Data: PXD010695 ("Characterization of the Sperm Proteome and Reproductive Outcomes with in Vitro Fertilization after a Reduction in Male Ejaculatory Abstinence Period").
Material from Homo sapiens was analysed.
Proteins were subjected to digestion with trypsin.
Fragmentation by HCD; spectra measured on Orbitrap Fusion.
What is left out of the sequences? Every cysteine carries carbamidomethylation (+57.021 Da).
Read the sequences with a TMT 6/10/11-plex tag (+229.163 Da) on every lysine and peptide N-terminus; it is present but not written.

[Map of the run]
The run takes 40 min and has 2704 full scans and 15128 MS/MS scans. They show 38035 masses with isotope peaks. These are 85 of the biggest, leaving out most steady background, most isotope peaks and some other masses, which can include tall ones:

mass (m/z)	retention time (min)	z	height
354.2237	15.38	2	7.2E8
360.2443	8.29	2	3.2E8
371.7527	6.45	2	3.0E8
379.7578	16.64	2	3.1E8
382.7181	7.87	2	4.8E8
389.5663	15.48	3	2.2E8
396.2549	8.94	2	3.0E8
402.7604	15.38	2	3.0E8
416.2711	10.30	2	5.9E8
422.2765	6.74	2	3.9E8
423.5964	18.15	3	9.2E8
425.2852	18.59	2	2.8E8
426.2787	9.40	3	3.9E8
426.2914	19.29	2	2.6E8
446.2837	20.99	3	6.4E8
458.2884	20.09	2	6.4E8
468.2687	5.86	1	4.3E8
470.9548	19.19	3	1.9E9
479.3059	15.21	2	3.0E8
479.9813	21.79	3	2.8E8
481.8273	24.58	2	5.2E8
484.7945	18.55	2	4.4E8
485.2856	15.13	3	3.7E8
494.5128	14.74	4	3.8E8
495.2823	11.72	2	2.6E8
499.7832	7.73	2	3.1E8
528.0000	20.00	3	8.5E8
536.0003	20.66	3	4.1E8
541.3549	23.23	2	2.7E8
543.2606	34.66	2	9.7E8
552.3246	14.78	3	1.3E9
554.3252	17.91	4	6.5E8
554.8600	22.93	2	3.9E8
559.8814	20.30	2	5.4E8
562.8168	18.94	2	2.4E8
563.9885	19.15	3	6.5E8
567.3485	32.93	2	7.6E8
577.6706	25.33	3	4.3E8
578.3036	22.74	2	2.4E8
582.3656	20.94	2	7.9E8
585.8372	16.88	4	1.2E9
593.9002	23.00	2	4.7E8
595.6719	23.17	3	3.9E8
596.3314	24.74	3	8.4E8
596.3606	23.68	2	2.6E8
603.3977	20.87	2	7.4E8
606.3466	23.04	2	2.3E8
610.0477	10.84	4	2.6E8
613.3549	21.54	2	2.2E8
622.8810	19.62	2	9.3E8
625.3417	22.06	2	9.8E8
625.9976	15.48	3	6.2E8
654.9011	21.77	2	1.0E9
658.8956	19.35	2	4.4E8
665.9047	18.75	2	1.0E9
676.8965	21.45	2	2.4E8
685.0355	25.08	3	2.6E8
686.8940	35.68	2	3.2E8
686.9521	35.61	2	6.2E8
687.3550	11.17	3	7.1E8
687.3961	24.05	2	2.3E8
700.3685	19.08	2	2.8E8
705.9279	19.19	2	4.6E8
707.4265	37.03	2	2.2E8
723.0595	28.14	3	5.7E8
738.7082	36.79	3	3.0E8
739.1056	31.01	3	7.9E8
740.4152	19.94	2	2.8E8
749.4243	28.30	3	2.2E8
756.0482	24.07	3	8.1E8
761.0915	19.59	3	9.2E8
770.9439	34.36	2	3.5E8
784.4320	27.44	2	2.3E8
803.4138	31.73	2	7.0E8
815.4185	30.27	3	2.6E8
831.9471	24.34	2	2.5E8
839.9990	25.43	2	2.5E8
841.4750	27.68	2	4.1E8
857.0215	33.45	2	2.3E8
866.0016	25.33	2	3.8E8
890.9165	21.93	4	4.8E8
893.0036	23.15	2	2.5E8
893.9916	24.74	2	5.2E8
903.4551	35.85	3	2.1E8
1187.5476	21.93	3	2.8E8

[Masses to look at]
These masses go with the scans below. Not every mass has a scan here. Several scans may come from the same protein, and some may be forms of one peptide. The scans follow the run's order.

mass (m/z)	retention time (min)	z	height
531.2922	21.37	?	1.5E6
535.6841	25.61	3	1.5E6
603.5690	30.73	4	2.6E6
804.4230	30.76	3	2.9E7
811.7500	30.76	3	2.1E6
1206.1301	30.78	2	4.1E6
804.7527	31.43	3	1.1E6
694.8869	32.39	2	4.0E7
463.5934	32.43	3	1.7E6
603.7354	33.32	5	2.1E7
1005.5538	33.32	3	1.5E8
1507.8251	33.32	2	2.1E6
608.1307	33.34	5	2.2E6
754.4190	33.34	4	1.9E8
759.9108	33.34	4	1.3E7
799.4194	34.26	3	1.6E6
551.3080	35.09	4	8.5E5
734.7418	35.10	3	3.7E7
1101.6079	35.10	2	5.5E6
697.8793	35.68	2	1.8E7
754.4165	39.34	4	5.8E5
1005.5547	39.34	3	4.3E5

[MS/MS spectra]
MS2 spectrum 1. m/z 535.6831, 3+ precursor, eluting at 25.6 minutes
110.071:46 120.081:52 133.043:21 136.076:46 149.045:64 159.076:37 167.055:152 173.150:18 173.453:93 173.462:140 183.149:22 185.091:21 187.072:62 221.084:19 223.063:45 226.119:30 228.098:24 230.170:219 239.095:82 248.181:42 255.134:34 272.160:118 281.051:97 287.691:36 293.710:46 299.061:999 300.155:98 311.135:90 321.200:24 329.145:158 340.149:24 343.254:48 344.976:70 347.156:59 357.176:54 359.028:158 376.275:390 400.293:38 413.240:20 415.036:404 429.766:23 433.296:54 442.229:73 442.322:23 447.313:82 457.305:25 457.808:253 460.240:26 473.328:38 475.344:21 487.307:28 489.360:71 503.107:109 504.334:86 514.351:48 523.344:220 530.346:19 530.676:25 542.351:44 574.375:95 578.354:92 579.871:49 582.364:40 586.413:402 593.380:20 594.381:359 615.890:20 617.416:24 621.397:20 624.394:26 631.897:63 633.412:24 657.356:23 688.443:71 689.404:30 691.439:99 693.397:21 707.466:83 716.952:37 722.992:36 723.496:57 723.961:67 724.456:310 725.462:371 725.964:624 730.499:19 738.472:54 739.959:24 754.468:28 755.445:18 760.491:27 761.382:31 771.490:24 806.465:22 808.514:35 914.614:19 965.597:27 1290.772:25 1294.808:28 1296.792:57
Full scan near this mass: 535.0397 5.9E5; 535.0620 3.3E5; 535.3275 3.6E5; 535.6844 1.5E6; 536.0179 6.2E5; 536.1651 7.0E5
Explained peaks: 230.170 [cleaved tag] | 343.254 [b1+] | 376.275 [y1+] | 400.293 [b3++] | 442.322 [b2+] | 447.313 [y2+] | 457.808 [b4++] | 514.351 [b5++] | 578.354 [y3+] | 579.871 [b6++] | 582.364 [y6++] | 631.897 [y7++] | 691.439 [y4+] | 806.465 [y5+] | 914.614 [b4+]
Call: IVKDIMAK
Chance of being right: 0.90

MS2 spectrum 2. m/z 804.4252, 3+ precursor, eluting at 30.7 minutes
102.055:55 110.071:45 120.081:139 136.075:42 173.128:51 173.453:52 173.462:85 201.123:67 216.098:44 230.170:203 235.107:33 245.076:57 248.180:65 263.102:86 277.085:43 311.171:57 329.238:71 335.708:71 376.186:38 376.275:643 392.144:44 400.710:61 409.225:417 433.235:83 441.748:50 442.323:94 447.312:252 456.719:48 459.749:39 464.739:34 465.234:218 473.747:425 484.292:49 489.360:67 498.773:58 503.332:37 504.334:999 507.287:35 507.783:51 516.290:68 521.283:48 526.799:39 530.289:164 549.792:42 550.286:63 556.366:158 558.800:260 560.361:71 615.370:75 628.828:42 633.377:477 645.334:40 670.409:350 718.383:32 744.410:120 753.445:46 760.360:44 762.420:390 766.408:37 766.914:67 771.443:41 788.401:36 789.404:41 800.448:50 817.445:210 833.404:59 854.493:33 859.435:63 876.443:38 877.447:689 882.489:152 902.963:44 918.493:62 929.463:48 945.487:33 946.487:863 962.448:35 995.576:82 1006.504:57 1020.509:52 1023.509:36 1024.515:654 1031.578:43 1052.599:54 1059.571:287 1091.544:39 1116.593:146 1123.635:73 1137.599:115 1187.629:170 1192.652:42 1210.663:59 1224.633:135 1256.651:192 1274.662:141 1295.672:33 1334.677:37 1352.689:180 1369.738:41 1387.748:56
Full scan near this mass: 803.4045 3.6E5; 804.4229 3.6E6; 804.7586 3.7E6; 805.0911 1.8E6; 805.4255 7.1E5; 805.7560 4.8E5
Explained peaks: 102.055 [imm E] | 120.081 [imm F] | 173.128 [SL-CO internal] | 201.123 [SL internal] | 216.098 [GAS internal] | 230.170 [cleaved tag] | 235.107 [FD-CO internal] | 245.076 [DE internal] | 263.102 [FD internal] | 277.085 [M[+15.9949]E internal] | 329.238 [b1+] | 376.186 [LFD internal] | 376.275 [y1+] | 392.144 [FDE internal] | 442.323 [b2+] | 447.312 [y2+] | 504.334 [y3+] | 556.366 [b3+] | 615.370 [y4-H2O+] | 633.377 [y4+] | 670.409 [b4+] | 744.410 [y5-H2O+] | 753.445 [b5-CH4SO+] | 762.420 [y5+] | 789.404 [y13-NH3++] | 817.445 [b5+] | 859.435 [y6-H2O+] | 877.447 [y6+] | 882.489 [b6-CH4SO+] | 918.493 [a6+] | 929.463 [b6-NH3+] | 946.487 [b6+] | 995.576 [b7-CH4SO+] | 1006.504 [y7-H2O+] | 1024.515 [y7+] | 1031.578 [a7+] | 1052.599 [b8-CH4SO+] | 1059.571 [b7+] | 1116.593 [b8+] | 1123.635 [b9-CH4SO+] | 1137.599 [y8+] | 1187.629 [b9+] | 1210.663 [b10-CH4SO+] | 1224.633 [y9+] | 1256.651 [b10-H2O+] | 1274.662 [b10+] | 1295.672 [y10+] | 1334.677 [y11-H2O+] | 1352.689 [y11+] | 1369.738 [b11-H2O+] | 1387.748 [b11+]
Call: VLNNM[+15.9949]EIGASLFDEEGAK
Chance of being right: 0.99

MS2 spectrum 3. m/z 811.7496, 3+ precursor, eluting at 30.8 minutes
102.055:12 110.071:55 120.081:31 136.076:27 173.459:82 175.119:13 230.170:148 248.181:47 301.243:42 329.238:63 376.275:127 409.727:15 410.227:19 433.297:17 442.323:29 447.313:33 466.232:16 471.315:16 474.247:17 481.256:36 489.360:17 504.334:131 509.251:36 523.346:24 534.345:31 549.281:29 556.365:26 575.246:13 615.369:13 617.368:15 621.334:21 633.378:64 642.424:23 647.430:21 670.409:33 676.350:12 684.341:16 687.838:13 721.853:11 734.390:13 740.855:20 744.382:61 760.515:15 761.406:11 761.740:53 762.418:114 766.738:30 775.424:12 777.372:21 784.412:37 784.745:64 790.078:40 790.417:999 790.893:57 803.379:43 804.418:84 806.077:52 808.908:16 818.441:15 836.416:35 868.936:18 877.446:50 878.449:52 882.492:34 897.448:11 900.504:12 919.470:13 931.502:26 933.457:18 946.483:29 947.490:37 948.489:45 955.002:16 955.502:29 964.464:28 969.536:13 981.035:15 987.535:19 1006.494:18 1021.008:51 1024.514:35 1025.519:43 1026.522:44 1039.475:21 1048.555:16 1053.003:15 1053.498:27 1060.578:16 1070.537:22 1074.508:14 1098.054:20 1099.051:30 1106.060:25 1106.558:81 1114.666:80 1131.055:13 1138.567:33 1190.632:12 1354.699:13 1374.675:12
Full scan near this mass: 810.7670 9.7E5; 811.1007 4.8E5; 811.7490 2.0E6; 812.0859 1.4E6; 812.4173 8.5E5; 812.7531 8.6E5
Explained peaks: none made
Call: unassigned

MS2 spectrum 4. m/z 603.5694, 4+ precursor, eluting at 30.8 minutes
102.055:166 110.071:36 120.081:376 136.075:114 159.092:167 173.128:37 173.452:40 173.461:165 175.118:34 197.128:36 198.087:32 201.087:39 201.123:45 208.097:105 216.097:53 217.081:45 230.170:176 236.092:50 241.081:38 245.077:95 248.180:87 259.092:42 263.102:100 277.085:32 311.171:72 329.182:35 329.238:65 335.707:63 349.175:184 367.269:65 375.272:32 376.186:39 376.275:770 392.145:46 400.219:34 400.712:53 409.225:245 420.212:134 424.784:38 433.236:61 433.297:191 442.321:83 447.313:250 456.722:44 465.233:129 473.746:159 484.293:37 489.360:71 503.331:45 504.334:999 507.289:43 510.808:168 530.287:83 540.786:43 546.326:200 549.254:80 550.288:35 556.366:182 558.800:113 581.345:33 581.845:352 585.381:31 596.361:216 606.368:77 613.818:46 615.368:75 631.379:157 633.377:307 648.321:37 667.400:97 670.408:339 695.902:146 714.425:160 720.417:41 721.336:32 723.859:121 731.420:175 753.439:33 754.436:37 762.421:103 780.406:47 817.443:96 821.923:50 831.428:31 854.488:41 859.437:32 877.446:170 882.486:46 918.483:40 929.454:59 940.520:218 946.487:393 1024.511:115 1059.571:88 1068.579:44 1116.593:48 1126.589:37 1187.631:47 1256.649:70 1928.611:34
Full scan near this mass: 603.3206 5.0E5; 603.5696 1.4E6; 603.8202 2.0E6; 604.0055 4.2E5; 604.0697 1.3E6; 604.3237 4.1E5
The same neutral mass as scan 2, at another charge and at about the same time. Shared peaks include that scan's b9+, y1+, y2+, y3+, y4+, y5+, y6+ and y7+.
Explained peaks: 102.055 [imm E] | 120.081 [imm F] | 173.128 [SL-CO internal] | 198.087 [GAS-H2O internal] | 201.123 [SL internal] | 216.097 [GAS internal] | 217.081 [DE-CO internal] | 230.170 [cleaved tag] | 241.081 [EE-H2O internal] | 245.077 [DE internal] | 259.092 [EE internal] | 263.102 [FD internal] | 277.085 [M[+15.9949]E internal] | 329.182 [IGAS internal] | 329.238 [b1+] | 376.186 [LFD internal] | 376.275 [y1+] | 392.145 [FDE internal] | 442.321 [b2+] | 447.313 [y2+] | 504.334 [y3+] | 556.366 [b3+] | 615.368 [y4-H2O+] | 633.377 [y4+] | 670.408 [b4+] | 762.421 [y5+] | 817.443 [b5+] | 859.437 [y6-H2O+] | 877.446 [y6+] | 882.486 [b6-CH4SO+] | 929.454 [b6-NH3+] | 946.487 [b6+] | 1024.511 [y7+] | 1059.571 [b7+] | 1116.593 [b8+] | 1187.631 [b9+] | 1256.649 [b10-H2O+]
Call: VLNNM[+15.9949]EIGASLFDEEGAK
Chance of being right: 0.99

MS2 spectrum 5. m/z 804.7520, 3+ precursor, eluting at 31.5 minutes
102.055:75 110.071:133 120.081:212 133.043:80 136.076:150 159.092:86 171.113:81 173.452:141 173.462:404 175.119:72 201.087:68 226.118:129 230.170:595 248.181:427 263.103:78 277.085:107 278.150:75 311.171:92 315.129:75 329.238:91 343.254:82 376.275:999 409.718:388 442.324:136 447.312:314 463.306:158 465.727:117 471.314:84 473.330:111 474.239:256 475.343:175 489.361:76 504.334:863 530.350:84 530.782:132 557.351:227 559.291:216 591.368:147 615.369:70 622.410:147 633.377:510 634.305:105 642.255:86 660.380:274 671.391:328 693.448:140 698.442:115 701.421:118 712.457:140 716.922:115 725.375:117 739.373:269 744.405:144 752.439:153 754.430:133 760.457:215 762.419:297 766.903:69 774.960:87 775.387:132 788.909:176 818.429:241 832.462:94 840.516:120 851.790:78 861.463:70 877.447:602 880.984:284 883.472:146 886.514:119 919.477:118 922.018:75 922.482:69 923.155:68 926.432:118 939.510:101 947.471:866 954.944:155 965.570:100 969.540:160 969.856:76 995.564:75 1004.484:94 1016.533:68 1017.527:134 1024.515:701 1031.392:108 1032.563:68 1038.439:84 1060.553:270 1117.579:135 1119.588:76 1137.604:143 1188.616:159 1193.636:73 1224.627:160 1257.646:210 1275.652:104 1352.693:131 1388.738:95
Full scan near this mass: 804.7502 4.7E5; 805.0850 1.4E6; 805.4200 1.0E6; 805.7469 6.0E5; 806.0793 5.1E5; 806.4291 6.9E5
Compared with scan 2, the neutral mass is about 0.98 Da heavier. Shared peaks include that scan's y3+, y4+, y5+, y6+, y7+, y8+, y9+ and y11+. Moved by the same mass: scan 2's b3+ to 557.351, b4+ to 671.391, b5+ to 818.429, b6+ to 947.471, b7+ to 1060.553.
Explained peaks: 102.055 [imm E] | 120.081 [imm F] | 171.113 [IG internal] | 230.170 [cleaved tag] | 263.103 [FD internal] | 277.085 [M[+15.9949]E internal] | 329.238 [b1+] | 376.275 [y1+] | 442.324 [b2+] | 447.312 [y2+] | 504.334 [y3+] | 557.351 [b3+] | 615.369 [y4-H2O+] | 633.377 [y4+] | 671.391 [b4+] | 744.405 [y5-H2O+] | 754.430 [b5-CH4SO+] | 762.419 [y5+] | 788.909 [y13-H2O++] | 818.429 [b5+] | 877.447 [y6+] | 883.472 [b6-CH4SO+] | 919.477 [a6+] | 947.471 [b6+] | 1024.515 [y7+] | 1032.563 [a7+] | 1060.553 [b7+] | 1117.579 [b8+] | 1119.588 [y8-H2O+] | 1137.604 [y8+] | 1188.616 [b9+] | 1224.627 [y9+] | 1257.646 [b10-H2O+] | 1275.652 [b10+] | 1352.693 [y11+] | 1388.738 [b11+]
Call: VLN[+0.9840]NM[+15.9949]EIGASLFDEEGAK
Chance of being right: 0.98

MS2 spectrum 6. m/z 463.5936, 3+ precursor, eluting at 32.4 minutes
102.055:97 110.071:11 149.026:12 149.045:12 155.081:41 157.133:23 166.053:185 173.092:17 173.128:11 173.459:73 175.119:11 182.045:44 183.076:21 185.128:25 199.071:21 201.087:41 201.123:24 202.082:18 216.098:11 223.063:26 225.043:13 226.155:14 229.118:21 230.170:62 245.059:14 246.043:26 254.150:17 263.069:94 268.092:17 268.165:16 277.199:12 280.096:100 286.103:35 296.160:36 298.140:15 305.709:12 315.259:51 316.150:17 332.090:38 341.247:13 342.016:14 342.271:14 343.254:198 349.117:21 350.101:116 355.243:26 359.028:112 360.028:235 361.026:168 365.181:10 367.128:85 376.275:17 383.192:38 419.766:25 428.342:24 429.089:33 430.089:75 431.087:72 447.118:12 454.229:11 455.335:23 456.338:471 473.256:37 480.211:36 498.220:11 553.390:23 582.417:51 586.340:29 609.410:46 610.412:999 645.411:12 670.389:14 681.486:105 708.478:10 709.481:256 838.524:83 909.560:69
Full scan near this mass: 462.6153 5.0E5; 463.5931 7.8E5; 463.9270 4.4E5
Explained peaks: 102.055 [imm E] | 155.081 [PG internal] | 157.133 [AL-CO internal] | 166.053 [y1+] | 173.092 [EA-CO internal] | 173.128 [LS-CO internal] | 183.076 [EA-H2O internal] | 185.128 [AL internal] | 201.087 [EA internal] | 201.123 [LS internal] | 202.082 [SN internal] | 216.098 [y2-CH4SO+] | 229.118 [VE internal] | 230.170 [cleaved tag] | 254.150 [PGV internal] | 263.069 [y2-NH3+] | 268.165 [LPG internal] | 280.096 [y2+] | 315.259 [a1+] | 343.254 [b1+] | 349.117 [y3-H2O+] | 350.101 [y3-NH3+] | 367.128 [y3+] | 383.192 [PGVE internal] | 428.342 [a2+] | 454.229 [PGVEA internal] | 456.338 [b2+] | 480.211 [y4+] | 553.390 [b3+] | 582.417 [a4+] | 610.412 [b4+] | 681.486 [a5+] | 709.481 [b5+] | 838.524 [b6+] | 909.560 [b7+]
Call: ILPGVEALSNM[+15.9949]
Chance of being right: 0.99

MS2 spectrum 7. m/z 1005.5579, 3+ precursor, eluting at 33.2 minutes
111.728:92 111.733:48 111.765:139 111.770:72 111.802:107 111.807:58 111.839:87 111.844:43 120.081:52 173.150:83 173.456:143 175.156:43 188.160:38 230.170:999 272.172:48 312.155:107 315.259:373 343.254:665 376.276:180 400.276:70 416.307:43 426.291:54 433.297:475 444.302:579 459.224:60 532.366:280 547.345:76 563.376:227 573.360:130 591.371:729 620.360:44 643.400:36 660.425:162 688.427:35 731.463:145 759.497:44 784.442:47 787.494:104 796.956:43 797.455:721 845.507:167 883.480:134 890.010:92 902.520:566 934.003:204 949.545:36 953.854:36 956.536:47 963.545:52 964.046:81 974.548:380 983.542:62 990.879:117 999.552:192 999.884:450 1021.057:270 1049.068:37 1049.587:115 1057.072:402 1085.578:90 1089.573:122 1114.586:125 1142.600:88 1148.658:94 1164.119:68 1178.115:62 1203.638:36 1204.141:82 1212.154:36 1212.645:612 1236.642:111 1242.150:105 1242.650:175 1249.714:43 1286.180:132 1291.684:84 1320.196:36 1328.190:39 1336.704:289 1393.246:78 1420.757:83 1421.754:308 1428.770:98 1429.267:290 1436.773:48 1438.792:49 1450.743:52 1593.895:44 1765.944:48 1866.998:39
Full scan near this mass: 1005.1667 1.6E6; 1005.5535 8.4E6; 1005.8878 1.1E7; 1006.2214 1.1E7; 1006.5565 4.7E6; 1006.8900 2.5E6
Explained peaks: 120.081 [imm F] | 230.170 [cleaved tag] | 312.155 [PVD internal] | 315.259 [a1+] | 343.254 [b1+] | 376.276 [y1+] | 416.307 [a2+] | 426.291 [b2-H2O+] | 433.297 [y2+] | 444.302 [b2+] | 459.224 [FPVD internal] | 532.366 [y3+] | 563.376 [a3+] | 573.360 [b3-H2O+] | 591.371 [b3+] | 620.360 [DKF internal] | 643.400 [y4-NH3+] | 660.425 [y4+] | 688.427 [b4+] | 731.463 [y5+] | 759.497 [a5+] | 787.494 [b5+] | 797.455 [y10++] | 845.507 [y6+] | 883.480 [y12++] | 890.010 [b12++] | 902.520 [b6+] | 934.003 [y13++] | 956.536 [y7-H2O+] | 963.545 [b13++] | 964.046 [b13++ isotope] | 974.548 [y7+] | 983.542 [y14++] | 999.552 [prec-H2O+++] | 999.884 [prec-NH3+++] | 1021.057 [b14++] | 1049.587 [b7+] | 1057.072 [y15++] | 1085.578 [b15++] | 1089.573 [y8+] | 1114.586 [y16++] | 1142.600 [b16++] | 1148.658 [b8+] | 1164.119 [y17++] | 1178.115 [b17++] | 1203.638 [y18-H2O++] | 1204.141 [y18-NH3++] | 1212.645 [y18++] | 1236.642 [y9+] | 1242.150 [b18++] | 1242.650 [b18++ isotope] | 1249.714 [b9+] | 1286.180 [y19++] | 1291.684 [b19++] | 1320.196 [b20++] | 1328.190 [y20-NH3++] | 1336.704 [y20++] | 1421.754 [b11+] | 1593.895 [y10+] | 1765.944 [y12+] | 1866.998 [y13+]
Call: ITFPVDFVTGDKFDENAQVGK
Chance of being right: 0.99

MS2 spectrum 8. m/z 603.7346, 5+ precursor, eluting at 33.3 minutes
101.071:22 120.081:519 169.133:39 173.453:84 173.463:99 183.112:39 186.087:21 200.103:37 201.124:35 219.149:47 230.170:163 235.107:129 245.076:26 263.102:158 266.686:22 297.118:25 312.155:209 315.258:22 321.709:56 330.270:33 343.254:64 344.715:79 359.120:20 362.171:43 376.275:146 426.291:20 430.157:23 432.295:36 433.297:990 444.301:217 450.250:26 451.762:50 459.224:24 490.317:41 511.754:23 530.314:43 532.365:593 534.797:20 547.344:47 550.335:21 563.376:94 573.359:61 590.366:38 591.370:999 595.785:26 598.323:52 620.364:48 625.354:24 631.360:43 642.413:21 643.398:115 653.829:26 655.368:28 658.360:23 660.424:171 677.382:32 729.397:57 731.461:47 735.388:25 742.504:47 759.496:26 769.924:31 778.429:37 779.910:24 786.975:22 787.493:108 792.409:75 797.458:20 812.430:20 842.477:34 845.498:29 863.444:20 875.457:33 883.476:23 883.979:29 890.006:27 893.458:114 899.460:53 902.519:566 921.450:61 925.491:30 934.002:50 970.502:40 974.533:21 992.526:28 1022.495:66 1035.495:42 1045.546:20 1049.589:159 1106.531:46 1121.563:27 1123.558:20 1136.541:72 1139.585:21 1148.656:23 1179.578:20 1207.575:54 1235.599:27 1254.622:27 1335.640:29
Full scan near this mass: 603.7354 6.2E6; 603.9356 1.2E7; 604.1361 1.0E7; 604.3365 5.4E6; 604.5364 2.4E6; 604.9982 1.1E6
The same neutral mass as scan 7, in a different charge state and at about the same time. The peaks in common include that scan's y2+, y3+, y4+, y5+, y6+, y10++, y12++ and y13++.
Explained peaks: 101.071 [imm Q] | 120.081 [imm F] | 183.112 [VT-H2O internal] | 186.087 [NA internal] | 200.103 [AQ internal] | 201.124 [VT internal] | 230.170 [cleaved tag] | 235.107 [DF-CO internal] | 245.076 [DE internal] | 263.102 [DF internal] | 266.686 [y3++] | 312.155 [PVD internal] | 315.258 [a1+] | 343.254 [b1+] | 359.120 [DEN internal] | 362.171 [VDF internal] | 376.275 [y1+] | 426.291 [b2-H2O+] | 430.157 [DENA internal] | 433.297 [y2+] | 444.301 [b2+] | 459.224 [FPVD internal] | 530.314 [GDK internal] | 532.365 [y3+] | 563.376 [a3+] | 573.359 [b3-H2O+] | 591.370 [b3+] | 620.364 [DKF internal] | 631.360 [TGDK internal] | 642.413 [y4-H2O+] | 643.398 [y4-NH3+] | 660.424 [y4+] | 677.382 [GDKF internal] | 731.461 [y5+] | 735.388 [DKFD internal] | 759.496 [a5+] | 787.493 [b5+] | 797.458 [y10++] | 845.498 [y6+] | 883.476 [y12++] | 883.979 [y12++ isotope] | 890.006 [b12++] | 902.519 [b6+] | 925.491 [y13-NH3++] | 934.002 [y13++] | 1049.589 [b7+] | 1148.656 [b8+]
Call: ITFPVDFVTGDKFDENAQVGK
Chance of being right: 0.99
Another precursor seems to contribute: TPTEALASFDYIVR, charge 3, m/z 604.67; its peaks: 550.335 [y4+] | 658.360 [b4+] | 729.397 [b5+] | 812.430 [y6+] | 842.477 [b6+] | 899.460 [y7+] | 970.502 [y8+]

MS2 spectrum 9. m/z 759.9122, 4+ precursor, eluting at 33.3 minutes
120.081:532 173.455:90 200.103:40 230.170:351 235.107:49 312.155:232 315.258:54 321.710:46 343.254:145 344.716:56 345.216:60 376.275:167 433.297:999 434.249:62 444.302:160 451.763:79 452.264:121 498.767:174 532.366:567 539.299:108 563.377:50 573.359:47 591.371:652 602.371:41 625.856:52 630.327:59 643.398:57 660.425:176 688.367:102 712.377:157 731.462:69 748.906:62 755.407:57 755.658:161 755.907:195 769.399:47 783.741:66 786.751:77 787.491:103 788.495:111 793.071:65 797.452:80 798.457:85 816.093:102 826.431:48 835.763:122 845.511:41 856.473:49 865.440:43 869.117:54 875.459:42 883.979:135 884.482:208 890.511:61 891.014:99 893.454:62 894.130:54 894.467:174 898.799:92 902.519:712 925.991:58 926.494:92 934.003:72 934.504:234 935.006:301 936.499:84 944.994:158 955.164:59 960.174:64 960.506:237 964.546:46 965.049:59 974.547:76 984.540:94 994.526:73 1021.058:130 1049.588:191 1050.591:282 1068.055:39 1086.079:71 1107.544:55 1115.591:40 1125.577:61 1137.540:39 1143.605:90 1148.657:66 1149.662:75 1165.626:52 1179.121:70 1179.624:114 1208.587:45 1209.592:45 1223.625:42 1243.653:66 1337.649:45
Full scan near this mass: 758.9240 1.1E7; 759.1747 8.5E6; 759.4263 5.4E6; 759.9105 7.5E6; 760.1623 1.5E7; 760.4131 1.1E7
Relative to scan 7, this peptide measures about 21.97 Da heavier. Recurring here: that scan's b8+, b14++, y1+, y2+, y3+, y4+, y5+ and y6+. Shifted by that mass, divided by the ion's charge: that scan's y12++ to 894.467, y13++ to 944.994, y14++ to 994.526, y15++ to 1068.055, y16++ to 1125.577.
Explained peaks: 120.081 [imm F] | 200.103 [AQ internal] | 230.170 [cleaved tag] | 312.155 [PVD internal] | 315.258 [a1+] | 343.254 [b1+] | 376.275 [y1+] | 433.297 [y2+] | 444.302 [b2+] | 498.767 [y7++] | 532.366 [y3+] | 539.299 [y10+++] | 563.377 [a3+] | 573.359 [b3-H2O+] | 591.371 [b3+] | 630.327 [y13+++] | 643.398 [y4-NH3+] | 660.425 [y4+] | 712.377 [y15+++] | 731.462 [y5+] | 755.407 [prec-H2O++++] | 755.658 [prec-NH3++++] | 755.907 [prec-NH3++++ isotope] | 783.741 [y17+++] | 787.491 [b5+] | 816.093 [y18+++] | 845.511 [y6+] | 894.467 [y12++] | 898.799 [y20+++] | 902.519 [b6+] | 944.994 [y13++] | 994.526 [y14++] | 1021.058 [b14++] | 1049.588 [b7+] | 1068.055 [y15++] | 1125.577 [y16++] | 1148.657 [b8+] | 1149.662 [b8+ isotope] | 1223.625 [y18++]
Call: ITFPVDFVTGDKFDENAQVGK + a sodium ion in place of a proton (+21.982 Da) (site open)
Chance of being right: 0.90

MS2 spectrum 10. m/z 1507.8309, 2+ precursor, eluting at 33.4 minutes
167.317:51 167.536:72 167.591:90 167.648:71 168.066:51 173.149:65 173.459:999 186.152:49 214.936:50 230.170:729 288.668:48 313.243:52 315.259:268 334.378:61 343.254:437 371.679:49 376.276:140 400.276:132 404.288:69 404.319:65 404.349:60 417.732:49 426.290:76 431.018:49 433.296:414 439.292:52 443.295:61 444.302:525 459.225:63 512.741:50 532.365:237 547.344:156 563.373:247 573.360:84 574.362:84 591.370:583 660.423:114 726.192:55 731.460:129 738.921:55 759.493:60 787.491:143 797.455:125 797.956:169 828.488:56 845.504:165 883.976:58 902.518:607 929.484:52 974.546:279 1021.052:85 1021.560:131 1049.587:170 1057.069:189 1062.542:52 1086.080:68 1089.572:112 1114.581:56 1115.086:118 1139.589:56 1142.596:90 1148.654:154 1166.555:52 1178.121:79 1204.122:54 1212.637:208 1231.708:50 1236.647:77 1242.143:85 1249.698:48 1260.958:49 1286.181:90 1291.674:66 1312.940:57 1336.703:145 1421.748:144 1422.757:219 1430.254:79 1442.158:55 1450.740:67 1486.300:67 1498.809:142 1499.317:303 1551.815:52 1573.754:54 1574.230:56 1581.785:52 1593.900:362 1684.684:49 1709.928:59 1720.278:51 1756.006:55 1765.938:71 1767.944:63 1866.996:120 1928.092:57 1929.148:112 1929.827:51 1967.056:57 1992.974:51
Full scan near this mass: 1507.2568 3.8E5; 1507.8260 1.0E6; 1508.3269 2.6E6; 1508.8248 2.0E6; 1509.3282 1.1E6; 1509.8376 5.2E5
The same neutral mass as scan 7, at another charge and at about the same time. The peaks in common include scan 7's y10++, y12+, y13+, y15++, y16++, y18++, y19++ and y20++.
Explained peaks: 230.170 [cleaved tag] | 315.259 [a1+] | 343.254 [b1+] | 376.276 [y1+] | 426.290 [b2-H2O+] | 433.296 [y2+] | 444.302 [b2+] | 459.225 [FPVD internal] | 532.365 [y3+] | 563.373 [a3+] | 573.360 [b3-H2O+] | 591.370 [b3+] | 660.423 [y4+] | 731.460 [y5+] | 759.493 [a5+] | 787.491 [b5+] | 797.455 [y10++] | 797.956 [y10++ isotope] | 845.504 [y6+] | 902.518 [b6+] | 974.546 [y7+] | 1021.052 [b14++] | 1021.560 [b14++ isotope] | 1049.587 [b7+] | 1057.069 [y15++] | 1089.572 [y8+] | 1114.581 [y16++] | 1115.086 [y16++ isotope] | 1142.596 [b16++] | 1148.654 [b8+] | 1178.121 [b17++] | 1204.122 [y18-NH3++] | 1212.637 [y18++] | 1236.647 [y9+] | 1242.143 [b18++] | 1249.698 [b9+] | 1286.181 [y19++] | 1291.674 [b19++] | 1336.703 [y20++] | 1421.748 [b11+] | 1422.757 [b11+ isotope] | 1498.809 [prec-H2O++] | 1499.317 [prec-NH3++] | 1593.900 [y10+] | 1765.938 [y12+] | 1866.996 [y13+]
Call: ITFPVDFVTGDKFDENAQVGK
Chance of being right: 0.99

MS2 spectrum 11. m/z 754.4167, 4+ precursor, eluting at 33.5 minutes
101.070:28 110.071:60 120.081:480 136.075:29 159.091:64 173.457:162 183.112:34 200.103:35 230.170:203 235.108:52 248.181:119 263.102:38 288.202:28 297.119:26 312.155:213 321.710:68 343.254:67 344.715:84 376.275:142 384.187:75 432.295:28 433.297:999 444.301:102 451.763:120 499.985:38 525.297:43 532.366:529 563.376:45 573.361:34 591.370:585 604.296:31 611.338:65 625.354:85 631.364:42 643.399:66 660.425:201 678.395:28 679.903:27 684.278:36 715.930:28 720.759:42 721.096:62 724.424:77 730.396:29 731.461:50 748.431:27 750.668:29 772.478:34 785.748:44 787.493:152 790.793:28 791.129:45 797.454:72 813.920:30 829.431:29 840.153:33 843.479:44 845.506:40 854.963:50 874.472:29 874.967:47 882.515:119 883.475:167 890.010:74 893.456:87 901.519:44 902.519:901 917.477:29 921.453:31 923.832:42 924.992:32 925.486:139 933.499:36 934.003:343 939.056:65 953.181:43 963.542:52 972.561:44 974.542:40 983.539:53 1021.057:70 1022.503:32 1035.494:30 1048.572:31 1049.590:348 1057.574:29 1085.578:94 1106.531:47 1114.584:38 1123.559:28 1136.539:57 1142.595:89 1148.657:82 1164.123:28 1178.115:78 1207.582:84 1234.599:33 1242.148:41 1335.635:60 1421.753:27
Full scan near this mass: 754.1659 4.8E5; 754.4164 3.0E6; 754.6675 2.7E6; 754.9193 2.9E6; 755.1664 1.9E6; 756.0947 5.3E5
Same neutral mass as scan 8, in a different charge state and at about the same time. The peaks in common include that scan's y2+, y3+, y4+, y5+, y6+, y10++, y12++ and y13++.
Explained peaks: 101.070 [imm Q] | 120.081 [imm F] | 200.103 [AQ internal] | 230.170 [cleaved tag] | 235.108 [DF-CO internal] | 263.102 [DF internal] | 312.155 [PVD internal] | 343.254 [b1+] | 376.275 [y1+] | 433.297 [y2+] | 444.301 [b2+] | 532.366 [y3+] | 563.376 [a3+] | 573.361 [b3-H2O+] | 591.370 [b3+] | 631.364 [TGDK internal] | 643.399 [y4-NH3+] | 660.425 [y4+] | 731.461 [y5+] | 787.493 [b5+] | 797.454 [y10++] | 845.506 [y6+] | 854.963 [y11++] | 874.472 [y12-H2O++] | 874.967 [y12-NH3++] | 883.475 [y12++] | 890.010 [b12++] | 902.519 [b6+] | 924.992 [y13-H2O++] | 925.486 [y13-NH3++] | 934.003 [y13++] | 963.542 [b13++] | 974.542 [y7+] | 983.539 [y14++] | 1021.057 [b14++] | 1049.590 [b7+] | 1085.578 [b15++] | 1114.584 [y16++] | 1142.595 [b16++] | 1148.657 [b8+] | 1164.123 [y17++] | 1178.115 [b17++] | 1242.148 [b18++] | 1421.753 [b11+]
Call: ITFPVDFVTGDKFDENAQVGK
Chance of being right: 0.99

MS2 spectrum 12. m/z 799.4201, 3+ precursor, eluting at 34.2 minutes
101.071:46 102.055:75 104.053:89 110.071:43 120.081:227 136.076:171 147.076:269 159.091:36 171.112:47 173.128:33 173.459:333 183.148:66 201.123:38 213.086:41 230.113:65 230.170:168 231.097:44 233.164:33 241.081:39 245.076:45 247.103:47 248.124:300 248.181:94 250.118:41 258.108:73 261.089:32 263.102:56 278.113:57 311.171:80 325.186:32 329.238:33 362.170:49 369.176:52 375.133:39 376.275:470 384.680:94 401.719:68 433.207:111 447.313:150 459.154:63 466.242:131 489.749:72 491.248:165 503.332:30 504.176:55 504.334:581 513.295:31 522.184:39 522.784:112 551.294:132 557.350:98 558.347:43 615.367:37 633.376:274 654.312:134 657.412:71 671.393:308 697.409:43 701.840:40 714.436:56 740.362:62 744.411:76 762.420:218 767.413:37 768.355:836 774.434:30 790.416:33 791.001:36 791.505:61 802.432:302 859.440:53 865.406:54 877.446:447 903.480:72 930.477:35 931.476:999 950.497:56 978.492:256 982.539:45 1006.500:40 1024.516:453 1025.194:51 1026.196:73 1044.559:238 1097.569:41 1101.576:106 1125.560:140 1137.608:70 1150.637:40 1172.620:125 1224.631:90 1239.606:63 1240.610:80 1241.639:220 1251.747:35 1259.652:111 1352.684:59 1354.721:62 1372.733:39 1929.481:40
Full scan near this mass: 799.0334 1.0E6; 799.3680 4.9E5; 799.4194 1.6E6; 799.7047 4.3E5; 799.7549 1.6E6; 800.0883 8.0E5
Relative to scan 5, the neutral mass is about 16.00 Da lighter. Shared peaks include scan 5's y3+, y4+, y5+, y6+, y7+, y8+, y9+ and y11+. Moved by the same mass: that scan's b5+ to 802.432, b6+ to 931.476, b7+ to 1044.559, b8+ to 1101.576, b9+ to 1172.620.
Explained peaks: 102.055 [imm E] | 104.053 [imm M] | 120.081 [imm F] | 171.112 [IG internal] | 173.128 [SL-CO internal] | 201.123 [SL internal] | 230.170 [cleaved tag] | 245.076 [DE internal] | 258.108 [EGA internal] | 261.089 [ME internal] | 263.102 [FD internal] | 329.238 [b1+] | 375.133 [NME internal] | 376.275 [y1+] | 447.313 [y2+] | 504.334 [y3+] | 557.350 [b3+] | 615.367 [y4-H2O+] | 633.376 [y4+] | 671.393 [b4+] | 744.411 [y5-H2O+] | 762.420 [y5+] | 774.434 [a5+] | 802.432 [b5+] | 859.440 [y6-H2O+] | 877.446 [y6+] | 903.480 [a6+] | 931.476 [b6+] | 1006.500 [y7-H2O+] | 1024.516 [y7+] | 1044.559 [b7+] | 1101.576 [b8+] | 1137.608 [y8+] | 1172.620 [b9+] | 1224.631 [y9+] | 1241.639 [b10-H2O+] | 1259.652 [b10+] | 1352.684 [y11+] | 1354.721 [b11-H2O+] | 1372.733 [b11+]
Call: VLN[+0.9840]NMEIGASLFDEEGAK
Chance of being right: 0.95

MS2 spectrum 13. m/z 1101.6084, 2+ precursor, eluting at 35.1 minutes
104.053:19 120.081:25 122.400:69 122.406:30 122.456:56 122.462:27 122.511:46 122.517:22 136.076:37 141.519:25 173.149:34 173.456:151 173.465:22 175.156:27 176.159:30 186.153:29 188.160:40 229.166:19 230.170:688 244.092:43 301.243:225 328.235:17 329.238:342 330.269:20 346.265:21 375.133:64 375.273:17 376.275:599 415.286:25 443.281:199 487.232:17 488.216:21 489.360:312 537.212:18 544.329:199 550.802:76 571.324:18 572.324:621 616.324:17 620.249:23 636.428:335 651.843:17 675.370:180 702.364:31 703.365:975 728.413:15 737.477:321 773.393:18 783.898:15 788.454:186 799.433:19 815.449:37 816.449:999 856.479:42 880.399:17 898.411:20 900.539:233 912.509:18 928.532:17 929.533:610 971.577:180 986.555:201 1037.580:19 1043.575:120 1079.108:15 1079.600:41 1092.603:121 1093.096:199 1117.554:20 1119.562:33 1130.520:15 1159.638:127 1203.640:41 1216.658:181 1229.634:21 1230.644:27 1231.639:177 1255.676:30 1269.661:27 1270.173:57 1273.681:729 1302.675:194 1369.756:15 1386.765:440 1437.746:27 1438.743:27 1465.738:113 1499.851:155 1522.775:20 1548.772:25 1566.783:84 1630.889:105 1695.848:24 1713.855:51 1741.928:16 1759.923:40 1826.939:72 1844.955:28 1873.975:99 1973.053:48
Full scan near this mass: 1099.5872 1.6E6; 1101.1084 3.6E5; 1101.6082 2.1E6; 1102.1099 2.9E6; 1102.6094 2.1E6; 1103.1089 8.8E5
Explained peaks: 104.053 [imm M] | 120.081 [imm F] | 136.076 [imm Y] | 230.170 [cleaved tag] | 244.092 [NE internal] | 301.243 [a1+] | 329.238 [b1+] | 375.133 [NEM internal] | 376.275 [y1+] | 415.286 [a2+] | 443.281 [b2+] | 488.216 [NEMI internal] | 489.360 [y2+] | 544.329 [a3+] | 572.324 [b3+] | 636.428 [y3+] | 675.370 [a4+] | 703.365 [b4+] | 737.477 [y4+] | 788.454 [a5+] | 816.449 [b5+] | 900.539 [y5+] | 912.509 [b6-NH3+] | 929.533 [b6+] | 971.577 [y6+] | 986.555 [b7+] | 1043.575 [b8+] | 1092.603 [prec-H2O++] | 1093.096 [prec-NH3++] | 1159.638 [y8+] | 1203.640 [a10+] | 1216.658 [y9+] | 1231.639 [b10+] | 1255.676 [y10-H2O+] | 1273.681 [y10+] | 1302.675 [b11+] | 1386.765 [y11+] | 1437.746 [a12+] | 1438.743 [a12+ isotope] | 1465.738 [b12+] | 1499.851 [y12+] | 1548.772 [b13-H2O+] | 1566.783 [b13+] | 1630.889 [y13+] | 1695.848 [b14-H2O+] | 1713.855 [b14+] | 1741.928 [y14-H2O+] | 1759.923 [y14+] | 1826.939 [b15+] | 1873.975 [y15+]
Call: VNEMIIGGGMAYTFLK
Chance of being right: 0.99

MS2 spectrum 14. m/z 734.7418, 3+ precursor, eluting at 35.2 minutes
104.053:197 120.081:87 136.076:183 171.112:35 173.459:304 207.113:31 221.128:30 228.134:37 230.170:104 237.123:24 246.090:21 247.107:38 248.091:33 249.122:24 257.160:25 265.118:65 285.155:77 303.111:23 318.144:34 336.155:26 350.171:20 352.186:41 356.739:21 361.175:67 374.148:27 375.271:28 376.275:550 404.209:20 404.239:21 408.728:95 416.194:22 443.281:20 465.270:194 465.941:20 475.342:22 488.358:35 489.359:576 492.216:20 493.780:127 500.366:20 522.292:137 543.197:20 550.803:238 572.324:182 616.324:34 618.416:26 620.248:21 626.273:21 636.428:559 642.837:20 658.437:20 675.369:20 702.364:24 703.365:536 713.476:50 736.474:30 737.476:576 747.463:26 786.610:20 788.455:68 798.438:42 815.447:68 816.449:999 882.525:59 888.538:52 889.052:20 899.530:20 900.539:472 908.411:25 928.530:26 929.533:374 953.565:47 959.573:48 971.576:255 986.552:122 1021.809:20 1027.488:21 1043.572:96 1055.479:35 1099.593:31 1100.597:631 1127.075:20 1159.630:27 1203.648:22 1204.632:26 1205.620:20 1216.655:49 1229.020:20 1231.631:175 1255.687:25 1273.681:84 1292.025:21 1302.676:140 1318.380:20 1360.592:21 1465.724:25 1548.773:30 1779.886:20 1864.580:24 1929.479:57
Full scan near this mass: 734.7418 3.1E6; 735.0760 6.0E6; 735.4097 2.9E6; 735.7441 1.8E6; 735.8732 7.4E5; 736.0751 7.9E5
Same neutral mass as scan 13, in a different charge state and at about the same time. The peaks in common include that scan's y2+, y3+, y4+, y5+, y6+, y8+, y9+ and y10+.
Explained peaks: 104.053 [imm M] | 120.081 [imm F] | 136.076 [imm Y] | 171.112 [IG internal] | 221.128 [TF-CO internal] | 228.134 [IGG internal] | 230.170 [cleaved tag] | 237.123 [YT-CO internal] | 246.090 [GGM internal] | 247.107 [YT-H2O internal] | 249.122 [TF internal] | 265.118 [YT internal] | 285.155 [IGGG internal] | 303.111 [GGGM internal] | 318.144 [AYT-H2O internal] | 336.155 [AYT internal] | 376.275 [y1+] | 443.281 [b2+] | 489.359 [y2+] | 572.324 [b3+] | 618.416 [y3-H2O+] | 636.428 [y3+] | 675.369 [a4+] | 703.365 [b4+] | 737.476 [y4+] | 788.455 [a5+] | 798.438 [b5-H2O+] | 816.449 [b5+] | 882.525 [y5-H2O+] | 900.539 [y5+] | 929.533 [b6+] | 953.565 [y6-H2O+] | 971.576 [y6+] | 986.552 [b7+] | 1043.572 [b8+] | 1100.597 [b9+] | 1159.630 [y8+] | 1203.648 [a10+] | 1216.655 [y9+] | 1231.631 [b10+] | 1273.681 [y10+] | 1302.676 [b11+] | 1548.773 [b13-H2O+]
Call: VNEMIIGGGMAYTFLK
Chance of being right: 0.99

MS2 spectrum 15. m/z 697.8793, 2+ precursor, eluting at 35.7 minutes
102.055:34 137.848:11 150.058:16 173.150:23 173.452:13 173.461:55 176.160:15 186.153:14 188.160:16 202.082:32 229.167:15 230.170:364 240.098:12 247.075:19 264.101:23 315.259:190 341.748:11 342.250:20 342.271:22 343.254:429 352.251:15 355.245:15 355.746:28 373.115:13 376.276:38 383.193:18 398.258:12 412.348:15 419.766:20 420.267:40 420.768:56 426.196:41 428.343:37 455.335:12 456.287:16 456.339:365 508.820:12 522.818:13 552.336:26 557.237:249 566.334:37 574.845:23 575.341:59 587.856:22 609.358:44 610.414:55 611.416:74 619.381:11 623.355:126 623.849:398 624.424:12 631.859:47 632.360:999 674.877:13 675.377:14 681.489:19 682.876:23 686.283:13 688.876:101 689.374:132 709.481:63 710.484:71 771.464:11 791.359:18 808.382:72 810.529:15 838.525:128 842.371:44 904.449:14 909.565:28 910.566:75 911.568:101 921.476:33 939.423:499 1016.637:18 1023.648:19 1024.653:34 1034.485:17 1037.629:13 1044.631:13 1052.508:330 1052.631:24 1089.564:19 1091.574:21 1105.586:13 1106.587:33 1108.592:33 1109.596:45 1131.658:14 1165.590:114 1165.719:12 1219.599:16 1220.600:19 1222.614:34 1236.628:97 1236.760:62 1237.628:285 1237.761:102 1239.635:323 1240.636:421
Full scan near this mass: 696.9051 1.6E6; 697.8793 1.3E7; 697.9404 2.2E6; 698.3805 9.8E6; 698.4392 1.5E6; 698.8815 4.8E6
Explained peaks: none made
Call: no confident match

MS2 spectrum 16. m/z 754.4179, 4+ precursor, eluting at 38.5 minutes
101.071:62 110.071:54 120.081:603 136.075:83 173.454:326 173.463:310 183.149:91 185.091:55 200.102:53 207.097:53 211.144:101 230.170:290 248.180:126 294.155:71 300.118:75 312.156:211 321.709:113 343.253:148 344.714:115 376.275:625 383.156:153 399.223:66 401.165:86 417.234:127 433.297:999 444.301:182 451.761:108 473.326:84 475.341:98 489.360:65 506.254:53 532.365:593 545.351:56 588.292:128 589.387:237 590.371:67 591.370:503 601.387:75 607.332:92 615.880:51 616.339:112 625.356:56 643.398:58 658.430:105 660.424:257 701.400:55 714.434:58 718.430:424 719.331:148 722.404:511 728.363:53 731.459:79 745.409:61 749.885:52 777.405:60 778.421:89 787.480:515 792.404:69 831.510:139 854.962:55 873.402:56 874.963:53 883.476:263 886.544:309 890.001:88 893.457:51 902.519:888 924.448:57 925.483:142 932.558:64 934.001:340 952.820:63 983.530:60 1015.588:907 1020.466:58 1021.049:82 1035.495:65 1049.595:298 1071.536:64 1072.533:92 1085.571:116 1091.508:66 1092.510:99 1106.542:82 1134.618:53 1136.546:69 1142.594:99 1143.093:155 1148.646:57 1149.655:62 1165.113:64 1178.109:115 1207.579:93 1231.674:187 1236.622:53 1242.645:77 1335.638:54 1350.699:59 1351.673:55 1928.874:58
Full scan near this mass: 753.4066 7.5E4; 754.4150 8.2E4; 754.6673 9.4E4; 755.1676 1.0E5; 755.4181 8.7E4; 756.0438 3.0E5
The same neutral mass as scan 10, in a different charge state, but 5 min later. The peaks in common include that scan's b16++, b17++, y1+, y2+, y3+, y4+, y5+ and y9+.
Explained peaks: 101.071 [imm Q] | 120.081 [imm F] | 200.102 [AQ internal] | 230.170 [cleaved tag] | 312.156 [PVD internal] | 343.253 [b1+] | 376.275 [y1+] | 433.297 [y2+] | 444.301 [b2+] | 532.365 [y3+] | 591.370 [b3+] | 643.398 [y4-NH3+] | 660.424 [y4+] | 714.434 [y5-NH3+] | 731.459 [y5+] | 787.480 [b5+] | 854.962 [y11++] | 874.963 [y12-NH3++] | 883.476 [y12++] | 890.001 [b12++] | 902.519 [b6+] | 925.483 [y13-NH3++] | 934.001 [y13++] | 983.530 [y14++] | 1021.049 [b14++] | 1049.595 [b7+] | 1072.533 [y8-NH3+] | 1085.571 [b15++] | 1142.594 [b16++] | 1143.093 [b16++ isotope] | 1148.646 [b8+] | 1149.655 [b8+ isotope] | 1178.109 [b17++] | 1231.674 [b9-H2O+] | 1236.622 [y9+]
Call: ITFPVDFVTGDKFDENAQVGK
Chance of being right: 0.99

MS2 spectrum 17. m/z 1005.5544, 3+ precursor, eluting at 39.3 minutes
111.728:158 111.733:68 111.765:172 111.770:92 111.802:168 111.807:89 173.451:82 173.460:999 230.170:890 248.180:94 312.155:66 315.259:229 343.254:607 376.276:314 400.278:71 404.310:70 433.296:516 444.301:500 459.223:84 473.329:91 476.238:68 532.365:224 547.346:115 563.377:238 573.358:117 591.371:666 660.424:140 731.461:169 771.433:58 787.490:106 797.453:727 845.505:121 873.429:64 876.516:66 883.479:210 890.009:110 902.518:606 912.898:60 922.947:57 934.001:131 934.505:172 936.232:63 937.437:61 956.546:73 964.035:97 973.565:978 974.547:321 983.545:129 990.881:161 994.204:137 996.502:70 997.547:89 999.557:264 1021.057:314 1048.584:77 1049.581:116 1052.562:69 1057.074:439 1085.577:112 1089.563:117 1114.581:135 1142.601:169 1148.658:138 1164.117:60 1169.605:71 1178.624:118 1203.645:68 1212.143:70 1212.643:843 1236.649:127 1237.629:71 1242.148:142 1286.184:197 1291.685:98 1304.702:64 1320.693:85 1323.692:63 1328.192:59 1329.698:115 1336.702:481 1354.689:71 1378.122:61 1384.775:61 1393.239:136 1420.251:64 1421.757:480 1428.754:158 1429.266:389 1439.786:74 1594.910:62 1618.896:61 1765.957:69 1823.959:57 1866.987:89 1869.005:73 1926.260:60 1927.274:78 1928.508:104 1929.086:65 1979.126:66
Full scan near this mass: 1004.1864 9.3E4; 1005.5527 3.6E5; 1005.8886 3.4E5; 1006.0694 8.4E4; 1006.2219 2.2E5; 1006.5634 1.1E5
The same neutral mass as scan 16, at another charge. Recurring here: scan 16's y2+, y3+, y4+, y5+, y9+, y12++, y13++ and y14++.
Explained peaks: 230.170 [cleaved tag] | 312.155 [PVD internal] | 315.259 [a1+] | 343.254 [b1+] | 376.276 [y1+] | 433.296 [y2+] | 444.301 [b2+] | 459.223 [FPVD internal] | 532.365 [y3+] | 563.377 [a3+] | 573.358 [b3-H2O+] | 591.371 [b3+] | 660.424 [y4+] | 731.461 [y5+] | 787.490 [b5+] | 797.453 [y10++] | 845.505 [y6+] | 883.479 [y12++] | 890.009 [b12++] | 902.518 [b6+] | 934.001 [y13++] | 934.505 [y13++ isotope] | 956.546 [y7-H2O+] | 974.547 [y7+] | 983.545 [y14++] | 999.557 [prec-H2O+++] | 1021.057 [b14++] | 1049.581 [b7+] | 1057.074 [y15++] | 1085.577 [b15++] | 1089.563 [y8+] | 1114.581 [y16++] | 1142.601 [b16++] | 1148.658 [b8+] | 1164.117 [y17++] | 1169.605 [b17-NH3++] | 1203.645 [y18-H2O++] | 1212.643 [y18++] | 1236.649 [y9+] | 1242.148 [b18++] | 1286.184 [y19++] | 1291.685 [b19++] | 1328.192 [y20-NH3++] | 1336.702 [y20++] | 1421.757 [b11+] | 1765.957 [y12+] | 1866.987 [y13+]
Call: ITFPVDFVTGDKFDENAQVGK
Chance of being right: 0.99

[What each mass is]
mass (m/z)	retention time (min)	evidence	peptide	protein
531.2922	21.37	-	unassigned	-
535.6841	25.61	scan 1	IVKDIMAK	PGK2
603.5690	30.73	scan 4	VLNNM[+15.9949]EIGASLFDEEGAK	PGK2
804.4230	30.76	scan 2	VLNNM[+15.9949]EIGASLFDEEGAK	PGK2
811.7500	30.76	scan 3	unassigned	-
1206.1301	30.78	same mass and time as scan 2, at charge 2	VLNNM[+15.9949]EIGASLFDEEGAK	PGK2
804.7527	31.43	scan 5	VLN[+0.9840]NM[+15.9949]EIGASLFDEEGAK	PGK2
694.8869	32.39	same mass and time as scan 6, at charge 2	ILPGVEALSNM[+15.9949]	PGK2
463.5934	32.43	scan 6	ILPGVEALSNM[+15.9949]	PGK2
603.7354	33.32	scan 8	ITFPVDFVTGDKFDENAQVGK	PGK2
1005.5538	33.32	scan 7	ITFPVDFVTGDKFDENAQVGK	PGK2
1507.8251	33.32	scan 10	ITFPVDFVTGDKFDENAQVGK	PGK2
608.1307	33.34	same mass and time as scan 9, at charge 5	ITFPVDFVTGDKFDENAQVGK + a sodium ion in place of a proton (+21.982 Da) (site open)	PGK2
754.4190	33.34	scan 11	ITFPVDFVTGDKFDENAQVGK	PGK2
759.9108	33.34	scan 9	ITFPVDFVTGDKFDENAQVGK + a sodium ion in place of a proton (+21.982 Da) (site open)	PGK2
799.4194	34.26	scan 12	VLN[+0.9840]NMEIGASLFDEEGAK	PGK2
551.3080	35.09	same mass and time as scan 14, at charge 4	VNEMIIGGGMAYTFLK	PGK2
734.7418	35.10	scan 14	VNEMIIGGGMAYTFLK	PGK2
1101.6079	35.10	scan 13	VNEMIIGGGMAYTFLK	PGK2
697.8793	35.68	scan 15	unassigned	-
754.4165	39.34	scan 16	ITFPVDFVTGDKFDENAQVGK	PGK2
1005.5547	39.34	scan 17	ITFPVDFVTGDKFDENAQVGK	PGK2

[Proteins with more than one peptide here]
- Scans 1, 2, 4, 5, 6, 7, 8, 9, 10, 11, 12, 13, 14, 16 and 17: 5 peptides of Phosphoglycerate kinase 2 (PGK2, P07205). These scans cover residues 231-272, 280-300 and 407-417 of its 417 residues.